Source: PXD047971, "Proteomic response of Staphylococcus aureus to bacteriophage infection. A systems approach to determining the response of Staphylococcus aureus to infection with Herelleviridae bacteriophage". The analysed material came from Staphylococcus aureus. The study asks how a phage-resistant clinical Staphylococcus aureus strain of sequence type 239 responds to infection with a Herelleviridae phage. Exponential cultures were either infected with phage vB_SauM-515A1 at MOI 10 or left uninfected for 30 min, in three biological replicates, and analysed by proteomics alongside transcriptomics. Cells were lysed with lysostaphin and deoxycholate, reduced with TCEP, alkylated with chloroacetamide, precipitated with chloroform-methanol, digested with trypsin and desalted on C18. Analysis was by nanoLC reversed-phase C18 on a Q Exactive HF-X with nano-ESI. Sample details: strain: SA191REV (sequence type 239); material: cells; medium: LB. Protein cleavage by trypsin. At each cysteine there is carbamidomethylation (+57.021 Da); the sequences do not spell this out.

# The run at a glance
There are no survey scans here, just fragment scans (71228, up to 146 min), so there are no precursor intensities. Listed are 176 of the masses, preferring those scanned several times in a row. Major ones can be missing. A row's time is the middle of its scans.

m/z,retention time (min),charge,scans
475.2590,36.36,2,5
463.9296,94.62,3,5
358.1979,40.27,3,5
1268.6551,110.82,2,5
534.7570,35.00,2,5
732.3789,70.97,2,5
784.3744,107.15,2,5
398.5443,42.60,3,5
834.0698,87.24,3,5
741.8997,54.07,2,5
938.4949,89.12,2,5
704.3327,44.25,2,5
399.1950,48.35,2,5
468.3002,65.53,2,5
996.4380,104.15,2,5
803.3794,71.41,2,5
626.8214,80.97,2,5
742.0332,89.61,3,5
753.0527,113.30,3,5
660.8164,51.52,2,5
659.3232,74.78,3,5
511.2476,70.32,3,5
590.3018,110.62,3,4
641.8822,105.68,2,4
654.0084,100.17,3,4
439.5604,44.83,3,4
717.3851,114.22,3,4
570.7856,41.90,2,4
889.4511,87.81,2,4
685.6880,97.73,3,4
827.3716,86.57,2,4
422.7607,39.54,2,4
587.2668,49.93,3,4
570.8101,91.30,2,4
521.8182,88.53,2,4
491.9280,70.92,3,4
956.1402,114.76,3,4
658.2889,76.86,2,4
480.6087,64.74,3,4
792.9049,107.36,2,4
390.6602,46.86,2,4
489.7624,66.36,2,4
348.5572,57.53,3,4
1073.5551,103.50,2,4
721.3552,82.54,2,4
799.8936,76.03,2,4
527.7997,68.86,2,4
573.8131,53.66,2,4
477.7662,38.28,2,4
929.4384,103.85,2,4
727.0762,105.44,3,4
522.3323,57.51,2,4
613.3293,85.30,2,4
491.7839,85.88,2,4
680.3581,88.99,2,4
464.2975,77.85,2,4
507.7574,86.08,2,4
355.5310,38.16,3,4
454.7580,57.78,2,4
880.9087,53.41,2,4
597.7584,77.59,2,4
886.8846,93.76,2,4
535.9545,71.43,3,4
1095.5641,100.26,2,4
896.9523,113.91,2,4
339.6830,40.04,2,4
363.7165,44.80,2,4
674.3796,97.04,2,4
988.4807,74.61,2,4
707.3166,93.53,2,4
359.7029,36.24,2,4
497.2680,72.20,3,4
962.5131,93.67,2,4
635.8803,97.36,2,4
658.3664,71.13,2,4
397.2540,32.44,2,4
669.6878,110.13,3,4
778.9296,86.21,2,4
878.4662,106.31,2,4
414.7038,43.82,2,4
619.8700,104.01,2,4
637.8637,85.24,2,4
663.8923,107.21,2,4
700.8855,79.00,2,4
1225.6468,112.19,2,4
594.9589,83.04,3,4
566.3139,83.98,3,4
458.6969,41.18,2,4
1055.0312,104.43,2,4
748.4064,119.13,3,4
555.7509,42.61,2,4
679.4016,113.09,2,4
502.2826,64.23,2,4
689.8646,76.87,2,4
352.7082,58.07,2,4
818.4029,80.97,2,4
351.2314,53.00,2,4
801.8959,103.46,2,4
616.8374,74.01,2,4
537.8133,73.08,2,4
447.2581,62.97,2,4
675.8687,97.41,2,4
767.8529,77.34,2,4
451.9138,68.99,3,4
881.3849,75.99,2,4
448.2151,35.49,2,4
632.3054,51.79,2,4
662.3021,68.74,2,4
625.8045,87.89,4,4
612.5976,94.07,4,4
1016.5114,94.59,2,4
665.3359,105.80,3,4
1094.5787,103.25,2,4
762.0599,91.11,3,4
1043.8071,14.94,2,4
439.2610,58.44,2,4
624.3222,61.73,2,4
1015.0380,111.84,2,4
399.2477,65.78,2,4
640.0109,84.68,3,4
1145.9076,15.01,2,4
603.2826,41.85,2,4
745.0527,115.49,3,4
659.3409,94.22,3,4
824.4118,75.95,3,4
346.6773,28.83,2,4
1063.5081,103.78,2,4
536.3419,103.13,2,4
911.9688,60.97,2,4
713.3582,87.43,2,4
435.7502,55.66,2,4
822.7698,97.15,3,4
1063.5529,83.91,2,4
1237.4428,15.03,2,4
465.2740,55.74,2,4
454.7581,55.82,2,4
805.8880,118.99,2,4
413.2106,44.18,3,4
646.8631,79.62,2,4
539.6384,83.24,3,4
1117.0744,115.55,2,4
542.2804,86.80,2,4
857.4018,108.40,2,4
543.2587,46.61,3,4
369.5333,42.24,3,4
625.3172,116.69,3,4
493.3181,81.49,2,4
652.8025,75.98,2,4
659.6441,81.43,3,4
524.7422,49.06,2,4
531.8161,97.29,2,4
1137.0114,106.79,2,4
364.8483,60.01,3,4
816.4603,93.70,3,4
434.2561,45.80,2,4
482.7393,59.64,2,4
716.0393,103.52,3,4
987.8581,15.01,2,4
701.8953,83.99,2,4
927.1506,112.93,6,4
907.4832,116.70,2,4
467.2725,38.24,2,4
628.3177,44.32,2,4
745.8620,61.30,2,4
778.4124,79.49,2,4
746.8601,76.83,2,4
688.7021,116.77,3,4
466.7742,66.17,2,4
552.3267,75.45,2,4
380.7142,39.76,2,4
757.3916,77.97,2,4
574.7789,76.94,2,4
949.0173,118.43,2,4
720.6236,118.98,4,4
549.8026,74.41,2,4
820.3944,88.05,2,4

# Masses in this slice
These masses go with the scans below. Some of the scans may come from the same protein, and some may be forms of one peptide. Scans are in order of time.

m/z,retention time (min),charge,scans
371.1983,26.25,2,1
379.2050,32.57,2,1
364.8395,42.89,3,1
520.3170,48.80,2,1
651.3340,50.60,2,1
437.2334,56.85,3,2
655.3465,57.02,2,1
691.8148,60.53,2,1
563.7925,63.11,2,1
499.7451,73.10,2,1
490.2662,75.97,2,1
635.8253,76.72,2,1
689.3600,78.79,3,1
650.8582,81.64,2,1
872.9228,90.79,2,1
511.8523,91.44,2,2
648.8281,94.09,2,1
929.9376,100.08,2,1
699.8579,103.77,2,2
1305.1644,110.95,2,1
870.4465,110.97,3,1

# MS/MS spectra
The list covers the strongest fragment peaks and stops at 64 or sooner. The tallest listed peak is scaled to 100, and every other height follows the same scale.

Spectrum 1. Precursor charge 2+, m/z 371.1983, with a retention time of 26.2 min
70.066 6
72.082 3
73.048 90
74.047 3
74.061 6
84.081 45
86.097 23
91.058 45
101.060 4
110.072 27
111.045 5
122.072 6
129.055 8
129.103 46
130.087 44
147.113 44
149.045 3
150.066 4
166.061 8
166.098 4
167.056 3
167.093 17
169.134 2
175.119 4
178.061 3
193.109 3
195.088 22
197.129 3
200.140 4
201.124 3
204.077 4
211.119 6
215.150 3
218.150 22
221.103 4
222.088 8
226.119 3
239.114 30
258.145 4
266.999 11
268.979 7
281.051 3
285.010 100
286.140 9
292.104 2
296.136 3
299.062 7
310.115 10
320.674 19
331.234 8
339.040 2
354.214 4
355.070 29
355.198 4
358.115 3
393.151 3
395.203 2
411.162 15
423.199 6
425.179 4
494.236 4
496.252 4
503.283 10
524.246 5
Fragment assignments:
  147.113 y1
  218.150 y2
  331.234 y3
  503.283 y5
  320.674 y6++
  239.114 b2
  296.136 b3
  411.162 b4
  524.246 b5
  129.103 y1-H2O
  130.087 y1-NH3
  200.140 y2-H2O
  201.124 y2-NH3
  221.103 b2-H2O
  393.151 b4-H2O
  74.061 a1
  211.119 a2
  496.252 a5
  286.140 GDI internal
  310.115 HGD internal
  423.199 HGDI internal
  84.081 K-NH3 immonium
  86.097 L/I immonium
  110.072 H immonium
Proposed peptide: THGDIAK
Confidence in the match: secure, 99%

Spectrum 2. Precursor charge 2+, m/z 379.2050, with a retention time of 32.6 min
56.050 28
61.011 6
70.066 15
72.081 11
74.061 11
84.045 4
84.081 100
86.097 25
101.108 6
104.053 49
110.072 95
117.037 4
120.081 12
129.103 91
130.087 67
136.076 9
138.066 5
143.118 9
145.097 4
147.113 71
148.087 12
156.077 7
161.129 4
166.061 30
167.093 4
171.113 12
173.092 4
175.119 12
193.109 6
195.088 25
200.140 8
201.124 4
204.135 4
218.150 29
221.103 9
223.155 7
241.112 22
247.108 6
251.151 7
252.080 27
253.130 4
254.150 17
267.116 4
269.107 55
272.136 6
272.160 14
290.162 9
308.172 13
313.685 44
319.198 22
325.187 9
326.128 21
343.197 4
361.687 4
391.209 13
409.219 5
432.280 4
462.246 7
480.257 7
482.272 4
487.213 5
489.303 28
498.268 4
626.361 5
Fragment assignments:
  147.113 y1
  218.150 y2
  319.198 y3
  432.280 y4
  489.303 y5
  626.361 y6
  313.685 y6++
  269.107 b2
  326.128 b3
  129.103 y1-H2O
  130.087 y1-NH3
  200.140 y2-H2O
  201.124 y2-NH3
  241.112 a2
  143.118 GI-CO internal
  145.097 TA-CO internal
  167.093 HG-CO internal
  171.113 GI internal
  173.092 TA internal
  195.088 HG internal
  254.150 GIT-H2O internal
  272.160 GIT internal
  308.172 HGI internal
  343.197 GITA internal
  409.219 HGIT internal
  74.061 T immonium
  84.081 K-NH3 immonium
  86.097 L/I immonium
  101.108 K immonium
  104.053 M immonium
  110.072 H immonium
Proposed peptide: MHGITAK
Confidence in the match: secure, 99%

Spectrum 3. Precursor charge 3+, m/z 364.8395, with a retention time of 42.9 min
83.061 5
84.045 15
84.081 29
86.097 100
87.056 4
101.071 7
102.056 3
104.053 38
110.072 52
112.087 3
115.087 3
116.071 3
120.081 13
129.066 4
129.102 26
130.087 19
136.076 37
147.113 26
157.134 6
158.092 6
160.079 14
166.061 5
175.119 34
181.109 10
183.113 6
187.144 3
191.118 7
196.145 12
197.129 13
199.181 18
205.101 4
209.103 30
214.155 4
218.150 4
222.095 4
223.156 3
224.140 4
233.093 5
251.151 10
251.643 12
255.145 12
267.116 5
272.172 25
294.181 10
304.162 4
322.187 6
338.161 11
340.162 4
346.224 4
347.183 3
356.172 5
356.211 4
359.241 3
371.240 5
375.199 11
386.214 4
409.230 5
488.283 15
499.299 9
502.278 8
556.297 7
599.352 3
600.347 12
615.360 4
Fragment assignments:
  175.119 y1
  272.172 y2
  409.230 y3
  556.297 y4
  158.092 y1-NH3
  255.145 y2-NH3
  267.116 a2
  84.045 Q-NH3 immonium
  87.056 N immonium
  101.071 Q immonium
  104.053 M immonium
  110.072 H immonium
  112.087 R-NH3 immonium
  120.081 F immonium
  136.076 Y immonium
Proposed peptide: MYNQFHPR
Confidence in the match: favoured, 70%
Runners-up: another sequence or form - outside chance, 30%

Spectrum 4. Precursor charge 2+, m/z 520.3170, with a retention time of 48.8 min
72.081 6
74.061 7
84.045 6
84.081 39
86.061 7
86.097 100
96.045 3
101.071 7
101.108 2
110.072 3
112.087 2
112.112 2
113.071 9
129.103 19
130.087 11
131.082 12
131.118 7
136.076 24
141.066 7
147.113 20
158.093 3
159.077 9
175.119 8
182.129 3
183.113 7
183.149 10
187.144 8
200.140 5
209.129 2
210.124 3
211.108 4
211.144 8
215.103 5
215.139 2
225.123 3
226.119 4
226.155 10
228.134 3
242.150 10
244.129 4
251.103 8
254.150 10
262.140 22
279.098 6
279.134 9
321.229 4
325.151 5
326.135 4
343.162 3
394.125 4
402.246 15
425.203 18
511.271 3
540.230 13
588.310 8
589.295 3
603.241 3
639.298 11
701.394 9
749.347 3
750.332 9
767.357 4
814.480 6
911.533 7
Fragment assignments:
  175.119 y1
  402.246 y4
  588.310 y6
  701.394 y7
  814.480 y8
  911.533 y9
  226.155 b2
  158.093 y1-NH3
  209.129 b2-NH3
  321.229 b3-H2O
  101.108 a1
  228.134 GGI internal
  343.162 DGGI internal
  84.081 K-NH3 immonium
  86.097 L/I immonium
  112.087 R-NH3 immonium
Proposed peptide: KPLIADGGIR
Confidence in the match: secure, 99%

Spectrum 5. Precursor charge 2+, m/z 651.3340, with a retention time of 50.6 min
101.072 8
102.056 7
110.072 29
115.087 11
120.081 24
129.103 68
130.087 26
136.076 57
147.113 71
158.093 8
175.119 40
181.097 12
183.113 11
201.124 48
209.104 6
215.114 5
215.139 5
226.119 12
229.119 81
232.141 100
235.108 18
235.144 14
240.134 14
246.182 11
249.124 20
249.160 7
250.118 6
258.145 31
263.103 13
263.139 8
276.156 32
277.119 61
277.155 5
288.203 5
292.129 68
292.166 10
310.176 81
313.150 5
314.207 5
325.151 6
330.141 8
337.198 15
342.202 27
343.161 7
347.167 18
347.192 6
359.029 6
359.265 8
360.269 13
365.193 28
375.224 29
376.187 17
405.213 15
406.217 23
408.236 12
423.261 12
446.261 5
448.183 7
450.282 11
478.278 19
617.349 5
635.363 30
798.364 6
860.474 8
Fragment assignments:
  147.113 y1
  276.156 y2
  347.192 y3
  446.261 y4
  860.474 y8
  129.103 y1-H2O
  130.087 y1-NH3
  258.145 y2-H2O
  102.056 a1
  101.072 Q immonium
Proposed peptide: ESPQSVEVVAEK
Confidence in the match: favoured, 80%
Runners-up: another sequence or form - outside chance, 20%

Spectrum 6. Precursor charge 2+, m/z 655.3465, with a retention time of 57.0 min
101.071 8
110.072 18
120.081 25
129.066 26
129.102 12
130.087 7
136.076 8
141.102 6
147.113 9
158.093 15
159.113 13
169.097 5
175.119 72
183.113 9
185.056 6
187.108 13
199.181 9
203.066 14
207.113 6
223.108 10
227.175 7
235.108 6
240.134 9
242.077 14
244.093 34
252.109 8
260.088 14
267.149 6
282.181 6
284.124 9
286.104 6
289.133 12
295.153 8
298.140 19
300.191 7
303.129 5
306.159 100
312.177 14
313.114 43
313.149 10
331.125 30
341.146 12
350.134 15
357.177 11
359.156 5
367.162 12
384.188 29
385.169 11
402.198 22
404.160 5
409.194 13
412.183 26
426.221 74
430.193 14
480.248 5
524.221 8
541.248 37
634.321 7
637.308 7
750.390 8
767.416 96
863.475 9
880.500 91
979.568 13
Fragment assignments:
  175.119 y1
  312.177 y2
  426.221 y3
  541.248 y4
  767.416 y6
  880.500 y7
  979.568 y8
  129.066 b2
  244.093 b3
  331.125 b4
  430.193 b5
  158.093 y1-NH3
  295.153 y2-NH3
  409.194 y3-NH3
  524.221 y4-NH3
  637.308 y5-NH3
  750.390 y6-NH3
  863.475 y7-NH3
  313.114 b4-H2O
  412.183 b5-H2O
  101.071 a2
  303.129 a4
  402.198 a5
  159.113 SV-CO internal
  169.097 SV-H2O internal
  185.056 DS-H2O internal
  187.108 SV internal
  199.181 IL-CO internal
  203.066 DS internal
  227.175 IL internal
  242.077 GDS-H2O internal
  252.109 NH internal
  260.088 GDS internal
  282.181 SVI-H2O internal
  300.191 SVI internal
  359.156 GDSV internal
  110.072 H immonium
Proposed peptide: AGDSVILIDNHR
Confidence in the match: secure, 99%

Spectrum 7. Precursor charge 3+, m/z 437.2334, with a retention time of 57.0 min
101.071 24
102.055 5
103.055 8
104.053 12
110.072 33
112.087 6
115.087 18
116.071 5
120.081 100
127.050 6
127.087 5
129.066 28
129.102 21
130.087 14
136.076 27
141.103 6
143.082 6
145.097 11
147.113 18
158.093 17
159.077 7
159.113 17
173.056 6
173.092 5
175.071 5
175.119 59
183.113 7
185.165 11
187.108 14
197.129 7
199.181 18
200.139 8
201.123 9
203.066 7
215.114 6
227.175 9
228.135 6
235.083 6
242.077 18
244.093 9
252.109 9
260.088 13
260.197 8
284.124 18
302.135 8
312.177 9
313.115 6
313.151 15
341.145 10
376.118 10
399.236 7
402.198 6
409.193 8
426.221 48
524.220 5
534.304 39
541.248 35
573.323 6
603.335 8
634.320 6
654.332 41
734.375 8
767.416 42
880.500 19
The same neutral mass as scan 6, at another charge and at about the same time. Shared peaks include scan 6's b2, b3, y1, y2, y3, y4, y6 and y7.
Fragment assignments:
  175.119 y1
  312.177 y2
  426.221 y3
  541.248 y4
  654.332 y5
  767.416 y6
  880.500 y7
  129.066 b2
  244.093 b3
  158.093 y1-NH3
  409.193 y3-NH3
  524.220 y4-NH3
  313.115 b4-H2O
  101.071 a2
  242.077 GDS-H2O internal
  260.088 GDS internal
  284.124 DSV-H2O internal
  302.135 DSV internal
  110.072 H immonium
  112.087 R-NH3 immonium
Proposed peptide: AGDSVILIDNHR
Confidence in the match: secure, 99%

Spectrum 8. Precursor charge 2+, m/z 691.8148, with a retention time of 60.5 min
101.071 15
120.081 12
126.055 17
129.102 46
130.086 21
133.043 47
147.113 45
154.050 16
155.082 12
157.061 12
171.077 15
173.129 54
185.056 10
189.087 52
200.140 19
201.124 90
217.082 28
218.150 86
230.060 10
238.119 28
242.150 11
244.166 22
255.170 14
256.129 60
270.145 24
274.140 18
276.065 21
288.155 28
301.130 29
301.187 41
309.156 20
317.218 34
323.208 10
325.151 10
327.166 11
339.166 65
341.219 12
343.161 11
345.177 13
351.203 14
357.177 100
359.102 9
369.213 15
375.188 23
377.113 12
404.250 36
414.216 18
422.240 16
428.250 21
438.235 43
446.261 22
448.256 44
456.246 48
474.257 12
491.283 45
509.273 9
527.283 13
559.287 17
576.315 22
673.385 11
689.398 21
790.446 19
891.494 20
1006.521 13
Fragment assignments:
  147.113 y1
  244.166 y2
  301.187 y3
  448.256 y4
  576.315 y5
  689.398 y6
  790.446 y7
  891.494 y8
  1006.521 y9
  217.082 b2
  377.113 b3
  129.102 y1-H2O
  130.086 y1-NH3
  559.287 y5-NH3
  359.102 b3-H2O
  189.087 a2
  101.071 Q immonium
  120.081 F immonium
  133.043 C(cam) immonium
Proposed peptide: SECDTTIQFGPK
Confidence in the match: secure, 99%

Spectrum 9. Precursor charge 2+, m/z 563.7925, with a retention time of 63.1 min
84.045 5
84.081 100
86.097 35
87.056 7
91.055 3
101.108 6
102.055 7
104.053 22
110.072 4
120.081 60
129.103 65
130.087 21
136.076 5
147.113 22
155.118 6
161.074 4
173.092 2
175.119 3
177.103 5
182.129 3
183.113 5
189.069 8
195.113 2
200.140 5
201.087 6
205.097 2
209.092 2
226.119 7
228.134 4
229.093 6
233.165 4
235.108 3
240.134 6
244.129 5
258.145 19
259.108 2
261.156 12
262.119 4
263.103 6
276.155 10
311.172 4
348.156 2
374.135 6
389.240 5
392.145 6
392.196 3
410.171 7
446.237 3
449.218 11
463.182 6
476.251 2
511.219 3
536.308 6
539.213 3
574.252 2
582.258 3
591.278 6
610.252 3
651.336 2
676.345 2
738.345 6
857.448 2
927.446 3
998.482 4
Fragment assignments:
  147.113 y1
  276.155 y2
  389.240 y3
  536.308 y4
  651.336 y5
  927.446 y7
  998.482 y8
  200.140 b2
  476.251 b4
  591.278 b5
  738.345 b6
  129.103 y1-H2O
  130.087 y1-NH3
  258.145 y2-H2O
  182.129 b2-H2O
  183.113 b2-NH3
  311.172 b3-H2O
  574.252 b5-NH3
  101.108 a1
  348.156 AEF internal
  374.135 EFD-H2O internal
  392.145 EFD internal
  410.171 FDF internal
  463.182 AEFD internal
  539.213 EFDF internal
  84.045 E-H2O immonium
  84.081 K-NH3 immonium
  86.097 L/I immonium
  102.055 E immonium
  120.081 F immonium
Proposed peptide: KAEFDFIEK
Confidence in the match: secure, 99%

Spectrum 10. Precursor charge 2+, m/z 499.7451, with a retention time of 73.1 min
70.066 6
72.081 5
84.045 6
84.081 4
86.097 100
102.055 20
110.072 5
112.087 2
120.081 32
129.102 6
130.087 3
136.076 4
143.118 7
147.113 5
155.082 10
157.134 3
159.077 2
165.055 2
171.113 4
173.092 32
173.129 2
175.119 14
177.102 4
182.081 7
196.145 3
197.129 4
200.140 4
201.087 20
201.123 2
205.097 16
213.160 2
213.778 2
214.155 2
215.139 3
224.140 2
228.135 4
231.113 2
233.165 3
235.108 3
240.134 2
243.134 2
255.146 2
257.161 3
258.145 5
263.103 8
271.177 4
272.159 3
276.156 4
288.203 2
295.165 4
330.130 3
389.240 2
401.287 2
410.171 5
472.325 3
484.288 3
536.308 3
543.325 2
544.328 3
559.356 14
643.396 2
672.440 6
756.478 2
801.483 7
Compared with scan 9, this peptide measures about 128.09 Da lighter. The peaks in common include scan 9's y1, y2, y3 and y4.
Fragment assignments:
  147.113 y1
  276.156 y2
  389.240 y3
  536.308 y4
  201.087 b2
  129.102 y1-H2O
  130.087 y1-NH3
  258.145 y2-H2O
  173.092 a2
  215.139 IE-CO internal
  235.108 FD-CO internal
  243.134 IE internal
  263.103 FD internal
  410.171 FDF internal
  84.045 E-H2O immonium
  84.081 K-NH3 immonium
  86.097 L/I immonium
  102.055 E immonium
  120.081 F immonium
Proposed peptide: AEFDFIEK
Confidence in the match: secure, 99%

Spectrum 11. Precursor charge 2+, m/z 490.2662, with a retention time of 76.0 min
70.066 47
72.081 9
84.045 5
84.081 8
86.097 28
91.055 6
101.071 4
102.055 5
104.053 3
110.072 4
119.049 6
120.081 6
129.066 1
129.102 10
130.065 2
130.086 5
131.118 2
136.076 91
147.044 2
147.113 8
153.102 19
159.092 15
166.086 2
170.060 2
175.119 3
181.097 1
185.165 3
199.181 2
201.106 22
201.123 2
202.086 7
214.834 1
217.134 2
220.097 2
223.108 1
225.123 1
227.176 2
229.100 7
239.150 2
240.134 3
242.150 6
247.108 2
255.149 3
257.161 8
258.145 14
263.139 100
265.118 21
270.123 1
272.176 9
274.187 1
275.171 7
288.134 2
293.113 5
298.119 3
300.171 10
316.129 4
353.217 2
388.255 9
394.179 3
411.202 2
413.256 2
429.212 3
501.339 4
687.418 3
Fragment assignments:
  147.113 y1
  275.171 y2
  388.255 y3
  501.339 y4
  687.418 y5
  293.113 b2
  129.102 y1-H2O
  130.086 y1-NH3
  257.161 y2-H2O
  258.145 y2-NH3
  265.118 a2
  411.202 EWL-H2O internal
  413.256 WLL internal
  429.212 EWL internal
  84.045 E-H2O immonium
  84.081 K-NH3 immonium
  86.097 L/I immonium
  101.071 Q immonium
  102.055 E immonium
  136.076 Y immonium
  159.092 W immonium
Proposed peptide: YEWLLQK
Confidence in the match: secure, 99%

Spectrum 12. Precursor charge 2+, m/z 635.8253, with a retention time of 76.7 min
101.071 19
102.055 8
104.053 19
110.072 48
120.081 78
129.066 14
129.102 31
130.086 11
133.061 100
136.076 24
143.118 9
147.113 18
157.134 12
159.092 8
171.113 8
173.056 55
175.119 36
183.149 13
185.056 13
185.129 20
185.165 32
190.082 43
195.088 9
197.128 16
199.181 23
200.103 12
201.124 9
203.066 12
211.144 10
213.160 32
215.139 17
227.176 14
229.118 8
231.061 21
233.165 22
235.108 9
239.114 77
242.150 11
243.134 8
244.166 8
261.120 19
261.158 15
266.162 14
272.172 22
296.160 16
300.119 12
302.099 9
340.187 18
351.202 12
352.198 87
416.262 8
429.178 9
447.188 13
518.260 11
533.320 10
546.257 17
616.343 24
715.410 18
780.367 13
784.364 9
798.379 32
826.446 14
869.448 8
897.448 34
Fragment assignments:
  133.061 y1
  190.082 y2
  261.120 y3
  239.114 b2
  352.198 b3
  798.379 b7
  897.448 b8
  173.056 y2-NH3
  780.367 b7-H2O
  869.448 a8
  101.071 AG-CO internal
  129.066 AG internal
  157.134 IA-CO internal
  183.149 IP-CO internal
  185.056 DS-H2O internal
  185.129 IA internal
  185.165 VI-CO internal
  203.066 DS internal
  211.144 IP internal
  213.160 VI internal
  235.108 SF internal
  242.150 IAG internal
  300.119 PDS internal
  447.188 PDSF internal
  546.257 PDSFV internal
  110.072 H immonium
  120.081 F immonium
Proposed peptide: THIPDSFVIAGN
Confidence in the match: secure, 99%

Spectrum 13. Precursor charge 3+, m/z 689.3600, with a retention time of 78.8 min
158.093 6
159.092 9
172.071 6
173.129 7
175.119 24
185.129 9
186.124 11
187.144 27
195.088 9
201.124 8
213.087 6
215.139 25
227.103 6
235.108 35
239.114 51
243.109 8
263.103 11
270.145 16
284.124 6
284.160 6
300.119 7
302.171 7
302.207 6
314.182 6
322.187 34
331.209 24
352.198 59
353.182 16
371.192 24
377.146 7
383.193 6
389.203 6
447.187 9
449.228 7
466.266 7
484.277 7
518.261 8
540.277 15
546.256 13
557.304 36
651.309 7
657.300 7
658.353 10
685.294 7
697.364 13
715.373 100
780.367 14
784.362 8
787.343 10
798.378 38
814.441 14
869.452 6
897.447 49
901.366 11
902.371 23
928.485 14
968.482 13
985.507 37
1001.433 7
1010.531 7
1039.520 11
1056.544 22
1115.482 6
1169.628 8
Compared with scan 12, this peptide measures about 795.42 Da heavier. The peaks in common include that scan's b2, b3, b7 and b8. Shifted by that mass: that scan's y1 to 928.485 (y9 here), y2 to 985.507 (y10 here), y3 to 1056.544 (y11 here).
Fragment assignments:
  175.119 y1
  331.209 y3
  557.304 y5
  658.353 y6
  715.373 y7
  814.441 y8
  928.485 y9
  985.507 y10
  1056.544 y11
  1169.628 y12
  239.114 b2
  352.198 b3
  651.309 b6
  798.378 b7
  897.447 b8
  449.228 b8++
  1010.531 b9
  158.093 y1-NH3
  314.182 y3-NH3
  540.277 y5-NH3
  697.364 y7-H2O
  968.482 y10-NH3
  1039.520 y11-NH3
  780.367 b7-H2O
  869.452 a8
  172.071 GN internal
  185.129 IA internal
  213.087 PD internal
  227.103 PE internal
  235.108 SF internal
  243.109 AGN internal
  284.124 PEG internal
  300.119 PDS internal
  383.193 PEGV internal
  447.187 PDSF internal
  546.256 PDSFV internal
Proposed peptide: THIPDSFVIAGNVGTPEGVR
Confidence in the match: secure, 99%

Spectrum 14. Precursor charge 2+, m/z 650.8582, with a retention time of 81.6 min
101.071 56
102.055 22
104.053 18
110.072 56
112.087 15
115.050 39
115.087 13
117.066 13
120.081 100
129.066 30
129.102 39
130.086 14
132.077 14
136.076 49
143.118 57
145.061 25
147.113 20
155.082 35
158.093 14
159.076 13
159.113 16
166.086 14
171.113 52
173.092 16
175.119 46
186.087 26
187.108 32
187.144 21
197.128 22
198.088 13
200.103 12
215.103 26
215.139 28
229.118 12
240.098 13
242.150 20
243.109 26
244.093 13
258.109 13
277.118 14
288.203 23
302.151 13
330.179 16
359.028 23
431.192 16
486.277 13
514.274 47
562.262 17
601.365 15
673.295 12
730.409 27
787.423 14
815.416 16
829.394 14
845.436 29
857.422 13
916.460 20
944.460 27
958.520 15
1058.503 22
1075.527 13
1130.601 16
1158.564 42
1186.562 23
Fragment assignments:
  175.119 y1
  288.203 y2
  601.365 y5
  730.409 y6
  845.436 y7
  958.520 y8
  1130.601 y10
  171.113 b2
  242.150 b3
  158.093 y1-NH3
  143.118 a2
  102.055 E immonium
  112.087 R-NH3 immonium
Proposed peptide: AVATLDEAIELR
Confidence in the match: secure, 99%

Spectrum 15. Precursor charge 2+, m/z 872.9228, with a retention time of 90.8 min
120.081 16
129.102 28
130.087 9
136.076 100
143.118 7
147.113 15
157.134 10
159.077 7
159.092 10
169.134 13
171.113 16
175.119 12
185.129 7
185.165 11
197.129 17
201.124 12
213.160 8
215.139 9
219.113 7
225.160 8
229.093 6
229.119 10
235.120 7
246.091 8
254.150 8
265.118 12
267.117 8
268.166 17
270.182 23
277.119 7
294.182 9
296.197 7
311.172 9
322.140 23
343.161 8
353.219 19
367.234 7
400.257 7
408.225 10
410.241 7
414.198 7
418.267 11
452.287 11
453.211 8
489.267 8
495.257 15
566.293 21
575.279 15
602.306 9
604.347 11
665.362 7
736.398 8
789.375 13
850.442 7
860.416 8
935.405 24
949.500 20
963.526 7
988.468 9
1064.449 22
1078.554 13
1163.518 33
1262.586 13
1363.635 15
Fragment assignments:
  147.113 y1
  294.182 y2
  408.225 y3
  495.257 y4
  566.293 y5
  665.362 y6
  736.398 y7
  850.442 y8
  963.526 y9
  1078.554 y10
  159.077 b2
  322.140 b3
  129.102 y1-H2O
  130.087 y1-NH3
  343.161 DLN internal
  414.198 DLNA internal
  120.081 F immonium
  136.076 Y immonium
Proposed peptide: SAYMNVDLNAVASNFK picked at isotope +1
Confidence in the match: secure, 98%

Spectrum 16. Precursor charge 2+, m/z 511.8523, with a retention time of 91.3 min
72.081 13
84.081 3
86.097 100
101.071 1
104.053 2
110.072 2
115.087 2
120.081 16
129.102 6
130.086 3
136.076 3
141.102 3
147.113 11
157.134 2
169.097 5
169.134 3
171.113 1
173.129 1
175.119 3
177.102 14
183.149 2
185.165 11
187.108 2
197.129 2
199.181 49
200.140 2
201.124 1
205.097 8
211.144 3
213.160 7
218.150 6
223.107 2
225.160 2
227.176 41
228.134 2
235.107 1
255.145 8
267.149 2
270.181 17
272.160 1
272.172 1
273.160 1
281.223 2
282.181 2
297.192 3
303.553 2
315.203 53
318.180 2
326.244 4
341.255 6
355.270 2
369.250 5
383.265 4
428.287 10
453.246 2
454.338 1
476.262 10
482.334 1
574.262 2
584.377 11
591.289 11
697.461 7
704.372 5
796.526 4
Fragment assignments:
  147.113 y1
  218.150 y2
  315.203 y3
  428.287 y4
  584.377 y6
  697.461 y7
  796.526 y8
  227.176 b2
  326.244 b3
  129.102 y1-H2O
  130.086 y1-NH3
  200.140 y2-H2O
  201.124 y2-NH3
  297.192 y3-H2O
  199.181 a2
  141.102 PA-CO internal
  169.097 PA internal
  171.113 LG internal
  183.149 LP-CO internal
  185.165 LV-CO internal
  211.144 LP internal
  213.160 LV internal
  270.181 VLG internal
  282.181 LPA internal
  369.250 VLGV internal
  383.265 LVLG internal
  72.081 V immonium
  84.081 K-NH3 immonium
  86.097 L/I immonium
Proposed peptide: ILVLGVLPAK
Confidence in the match: secure, 99%

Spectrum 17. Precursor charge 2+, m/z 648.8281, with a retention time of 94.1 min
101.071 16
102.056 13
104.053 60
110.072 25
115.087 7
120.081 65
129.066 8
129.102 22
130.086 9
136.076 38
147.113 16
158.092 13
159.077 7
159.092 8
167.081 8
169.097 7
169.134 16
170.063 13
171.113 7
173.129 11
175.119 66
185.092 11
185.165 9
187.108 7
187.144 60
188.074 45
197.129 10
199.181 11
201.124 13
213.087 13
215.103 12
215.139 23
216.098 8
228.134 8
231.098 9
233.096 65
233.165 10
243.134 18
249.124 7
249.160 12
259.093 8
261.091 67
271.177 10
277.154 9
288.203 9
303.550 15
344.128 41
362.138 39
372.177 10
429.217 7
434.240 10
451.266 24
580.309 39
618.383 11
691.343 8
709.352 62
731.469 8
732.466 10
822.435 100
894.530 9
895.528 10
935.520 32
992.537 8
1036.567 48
Fragment assignments:
  175.119 y1
  288.203 y2
  451.266 y3
  580.309 y4
  709.352 y5
  822.435 y6
  935.520 y7
  1036.567 y8
  261.091 b2
  362.138 b3
  158.092 y1-NH3
  271.177 y2-NH3
  434.240 y3-NH3
  691.343 y5-H2O
  344.128 b3-H2O
  233.096 a2
  187.144 TI-CO internal
  197.129 TI-H2O internal
  213.087 ET-H2O internal
  215.139 TI internal
  231.098 ET internal
  243.134 IE internal
  249.160 YL-CO internal
  259.093 EE internal
  277.154 YL internal
  372.177 IEE internal
  102.056 E immonium
  104.053 M immonium
  136.076 Y immonium
Proposed peptide: METIIEEYLR
Confidence in the match: secure, 99%

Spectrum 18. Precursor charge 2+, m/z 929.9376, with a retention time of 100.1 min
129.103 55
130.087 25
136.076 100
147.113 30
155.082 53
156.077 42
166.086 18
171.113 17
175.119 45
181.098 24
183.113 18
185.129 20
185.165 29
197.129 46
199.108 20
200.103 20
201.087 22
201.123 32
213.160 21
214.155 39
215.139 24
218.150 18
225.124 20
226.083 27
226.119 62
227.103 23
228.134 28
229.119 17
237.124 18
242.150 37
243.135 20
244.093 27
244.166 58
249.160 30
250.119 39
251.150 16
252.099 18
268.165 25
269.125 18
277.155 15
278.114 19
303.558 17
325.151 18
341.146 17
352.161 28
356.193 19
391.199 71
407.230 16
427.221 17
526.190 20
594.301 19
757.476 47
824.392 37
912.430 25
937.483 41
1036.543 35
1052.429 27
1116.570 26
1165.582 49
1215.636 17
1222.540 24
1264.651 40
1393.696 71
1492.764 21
Fragment assignments:
  166.086 y1
  237.124 y2
  391.199 y4
  352.161 b3
  1052.429 b9
  1222.540 b11
Proposed peptide: HDVNEDNIDVAFVPGAF
Confidence in the match: favoured, 70%
Runners-up: another sequence or form - outside chance, 30%

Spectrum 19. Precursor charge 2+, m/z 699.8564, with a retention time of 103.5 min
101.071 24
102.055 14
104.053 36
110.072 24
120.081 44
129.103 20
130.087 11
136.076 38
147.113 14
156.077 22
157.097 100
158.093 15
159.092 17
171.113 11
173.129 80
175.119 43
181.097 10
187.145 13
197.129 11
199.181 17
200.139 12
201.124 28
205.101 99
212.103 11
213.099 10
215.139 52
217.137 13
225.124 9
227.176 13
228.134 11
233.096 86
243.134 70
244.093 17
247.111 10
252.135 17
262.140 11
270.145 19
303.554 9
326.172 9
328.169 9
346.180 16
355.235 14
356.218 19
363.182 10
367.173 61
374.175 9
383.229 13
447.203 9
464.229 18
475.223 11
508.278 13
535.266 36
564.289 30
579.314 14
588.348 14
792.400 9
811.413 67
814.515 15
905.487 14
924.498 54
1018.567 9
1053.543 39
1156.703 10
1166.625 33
Fragment assignments:
  175.119 y1
  363.182 y3
  464.229 y4
  535.266 y5
  811.413 y7
  924.498 y8
  1053.543 y9
  1166.625 y10
  233.096 b2
  346.180 b3
  475.223 b4
  158.093 y1-NH3
  447.203 y4-NH3
  328.169 b3-H2O
  205.101 a2
  356.218 LEL internal
  374.175 MLE internal
  102.055 E immonium
  104.053 M immonium
  136.076 Y immonium
Proposed peptide: TMLELLYATGMR
Confidence in the match: secure, 99%

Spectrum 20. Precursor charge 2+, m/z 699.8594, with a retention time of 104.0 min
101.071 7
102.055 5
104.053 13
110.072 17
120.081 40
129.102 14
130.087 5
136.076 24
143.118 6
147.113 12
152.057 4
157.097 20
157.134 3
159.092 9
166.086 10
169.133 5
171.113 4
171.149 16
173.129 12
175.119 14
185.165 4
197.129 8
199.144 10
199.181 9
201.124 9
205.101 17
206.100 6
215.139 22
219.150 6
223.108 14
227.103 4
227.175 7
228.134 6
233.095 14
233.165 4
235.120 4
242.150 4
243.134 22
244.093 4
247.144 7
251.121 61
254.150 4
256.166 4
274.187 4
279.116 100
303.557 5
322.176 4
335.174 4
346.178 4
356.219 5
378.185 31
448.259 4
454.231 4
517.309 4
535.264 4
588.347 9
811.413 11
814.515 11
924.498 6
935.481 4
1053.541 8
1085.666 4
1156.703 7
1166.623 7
The same precursor as scan 19. Recurring here: that scan's b2, b3, y1, y5, y7, y8, y9 and y10.
Fragment assignments:
  175.119 y1
  535.264 y5
  811.413 y7
  924.498 y8
  1053.541 y9
  1166.623 y10
  233.095 b2
  346.178 b3
  205.101 a2
  102.055 E immonium
  104.053 M immonium
  136.076 Y immonium
Proposed peptide: TMLELLYATGMR
Confidence in the match: secure, 99%
Apparently also in the isolation window: IEAGTLLIAGAITR/2 at m/z 699.92, with b2 243.134, y5 517.309, y6 588.347, y8 814.515, y11 1085.666, y12 1156.703

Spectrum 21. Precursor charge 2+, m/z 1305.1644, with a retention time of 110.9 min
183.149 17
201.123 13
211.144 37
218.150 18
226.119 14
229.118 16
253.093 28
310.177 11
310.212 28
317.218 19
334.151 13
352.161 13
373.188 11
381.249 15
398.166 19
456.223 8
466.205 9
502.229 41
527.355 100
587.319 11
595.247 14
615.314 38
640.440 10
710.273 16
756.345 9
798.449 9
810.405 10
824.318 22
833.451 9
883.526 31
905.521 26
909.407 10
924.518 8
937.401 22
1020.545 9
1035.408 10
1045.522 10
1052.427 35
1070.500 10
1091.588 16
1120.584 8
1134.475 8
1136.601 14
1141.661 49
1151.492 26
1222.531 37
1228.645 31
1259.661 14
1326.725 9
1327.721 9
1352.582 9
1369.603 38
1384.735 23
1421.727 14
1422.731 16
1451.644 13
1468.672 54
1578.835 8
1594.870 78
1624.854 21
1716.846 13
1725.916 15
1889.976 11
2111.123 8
Fragment assignments:
  218.150 y2
  317.218 y3
  527.355 y5
  640.440 y6
  1141.661 y11
  253.093 b2
  352.161 b3
  466.205 b4
  595.247 b5
  710.273 b6
  824.318 b7
  937.401 b8
  1052.427 b9
  1151.492 b10
  1222.531 b11
  1369.603 b12
  1468.672 b13
  201.123 y2-NH3
  1120.584 y21-H2O++
  334.151 b3-H2O
  1035.408 b9-NH3
  1134.475 b10-NH3
  1352.582 b12-NH3
  1451.644 b13-NH3
  909.407 a8
  183.149 IP-CO internal
  211.144 IP internal
  226.119 PGA internal
  229.118 ID internal
  310.212 PLV internal
  373.188 PGAF internal
  381.249 PLVA internal
  502.229 PGAFE internal
  615.314 PGAFEI internal
Proposed peptide: HDVNEDNIDVAFVPGAFEIPLVAK
Confidence in the match: secure, 99%

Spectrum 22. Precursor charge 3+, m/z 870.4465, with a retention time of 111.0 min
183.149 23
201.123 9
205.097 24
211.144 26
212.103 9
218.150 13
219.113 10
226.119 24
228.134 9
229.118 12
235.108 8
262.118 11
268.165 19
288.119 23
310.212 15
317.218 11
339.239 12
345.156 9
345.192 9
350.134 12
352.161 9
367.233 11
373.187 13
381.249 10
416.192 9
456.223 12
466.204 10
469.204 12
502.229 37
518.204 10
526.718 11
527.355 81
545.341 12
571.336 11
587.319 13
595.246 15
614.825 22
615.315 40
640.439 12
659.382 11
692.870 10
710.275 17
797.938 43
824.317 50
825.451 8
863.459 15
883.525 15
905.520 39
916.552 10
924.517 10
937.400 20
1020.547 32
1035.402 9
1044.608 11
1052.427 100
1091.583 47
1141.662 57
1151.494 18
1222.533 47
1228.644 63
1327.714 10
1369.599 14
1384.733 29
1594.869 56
The same neutral mass as scan 21, in a different charge state and at about the same time. The peaks in common include that scan's b10, b11, b12, y2, y3, y5, y6 and y11.
Fragment assignments:
  218.150 y2
  317.218 y3
  527.355 y5
  640.439 y6
  916.552 y8
  1044.608 y10
  1141.662 y11
  571.336 y11++
  352.161 b3
  466.204 b4
  595.246 b5
  710.275 b6
  824.317 b7
  937.400 b8
  469.204 b8++
  1052.427 b9
  526.718 b9++
  1151.494 b10
  1222.533 b11
  1369.599 b12
  201.123 y2-NH3
  1035.402 b9-NH3
  518.204 b9-NH3++
  183.149 IP-CO internal
  211.144 IP internal
  219.113 AF internal
  226.119 PGA internal
  228.134 NI internal
  229.118 ID internal
  310.212 PLV internal
  373.187 PGAF internal
  381.249 PLVA internal
  502.229 PGAFE internal
  615.315 PGAFEI internal
Proposed peptide: HDVNEDNIDVAFVPGAFEIPLVAK
Confidence in the match: secure, 99%

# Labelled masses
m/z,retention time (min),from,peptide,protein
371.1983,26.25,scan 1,THGDIAK,guaC
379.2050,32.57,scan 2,MHGITAK,alr1
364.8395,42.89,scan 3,MYNQFHPR (uncertain),"xerD, if the peptide is right"
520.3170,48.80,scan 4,KPLIADGGIR,guaC
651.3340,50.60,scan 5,ESPQSVEVVAEK (uncertain),"alr1, if the peptide is right"
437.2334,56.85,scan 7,AGDSVILIDNHR,alr1
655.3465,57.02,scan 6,AGDSVILIDNHR,alr1
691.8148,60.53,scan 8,SECDTTIQFGPK,guaC
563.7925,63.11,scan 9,KAEFDFIEK,guaC
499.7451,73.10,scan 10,AEFDFIEK,guaC
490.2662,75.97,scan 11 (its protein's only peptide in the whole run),YEWLLQK,Ribosomal RNA small subunit methyltransferase E (A0A5S9EV80) (rests on one peptide)
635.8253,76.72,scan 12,THIPDSFVIAGN,a variant or close relative of guaC
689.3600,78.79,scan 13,THIPDSFVIAGNVGTPEGVR,a variant or close relative of guaC
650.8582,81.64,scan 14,AVATLDEAIELR,alr1
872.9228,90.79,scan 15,SAYMNVDLNAVASNFK picked at isotope +1,alr1
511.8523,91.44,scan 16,ILVLGVLPAK,alr1
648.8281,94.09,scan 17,METIIEEYLR,xerD
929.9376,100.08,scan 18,HDVNEDNIDVAFVPGAF (uncertain),"ribH, if the peptide is right"
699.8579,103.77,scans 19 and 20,TMLELLYATGMR,xerD
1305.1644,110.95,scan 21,HDVNEDNIDVAFVPGAFEIPLVAK,ribH
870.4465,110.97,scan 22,HDVNEDNIDVAFVPGAFEIPLVAK,ribH

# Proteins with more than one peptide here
- Scans 1, 4, 8, 9, 10, 12 and 13: 7 peptides of GMP reductase (guaC, P60562) or of its close relatives.
- Scans 2, 6, 7, 14, 15 and 16: 5 peptides of Alanine racemase 1 (alr1, P63479). These scans cover residues 8-23, 63-91 and 325-336 of its 382 residues. Scan 5 may belong here too.
- Scans 17, 19 and 20: 2 peptides of Tyrosine recombinase XerD (xerD, P0A0P2). These scans cover residues 1-10 and 135-146 of its 295 residues. Scan 3 may belong here too.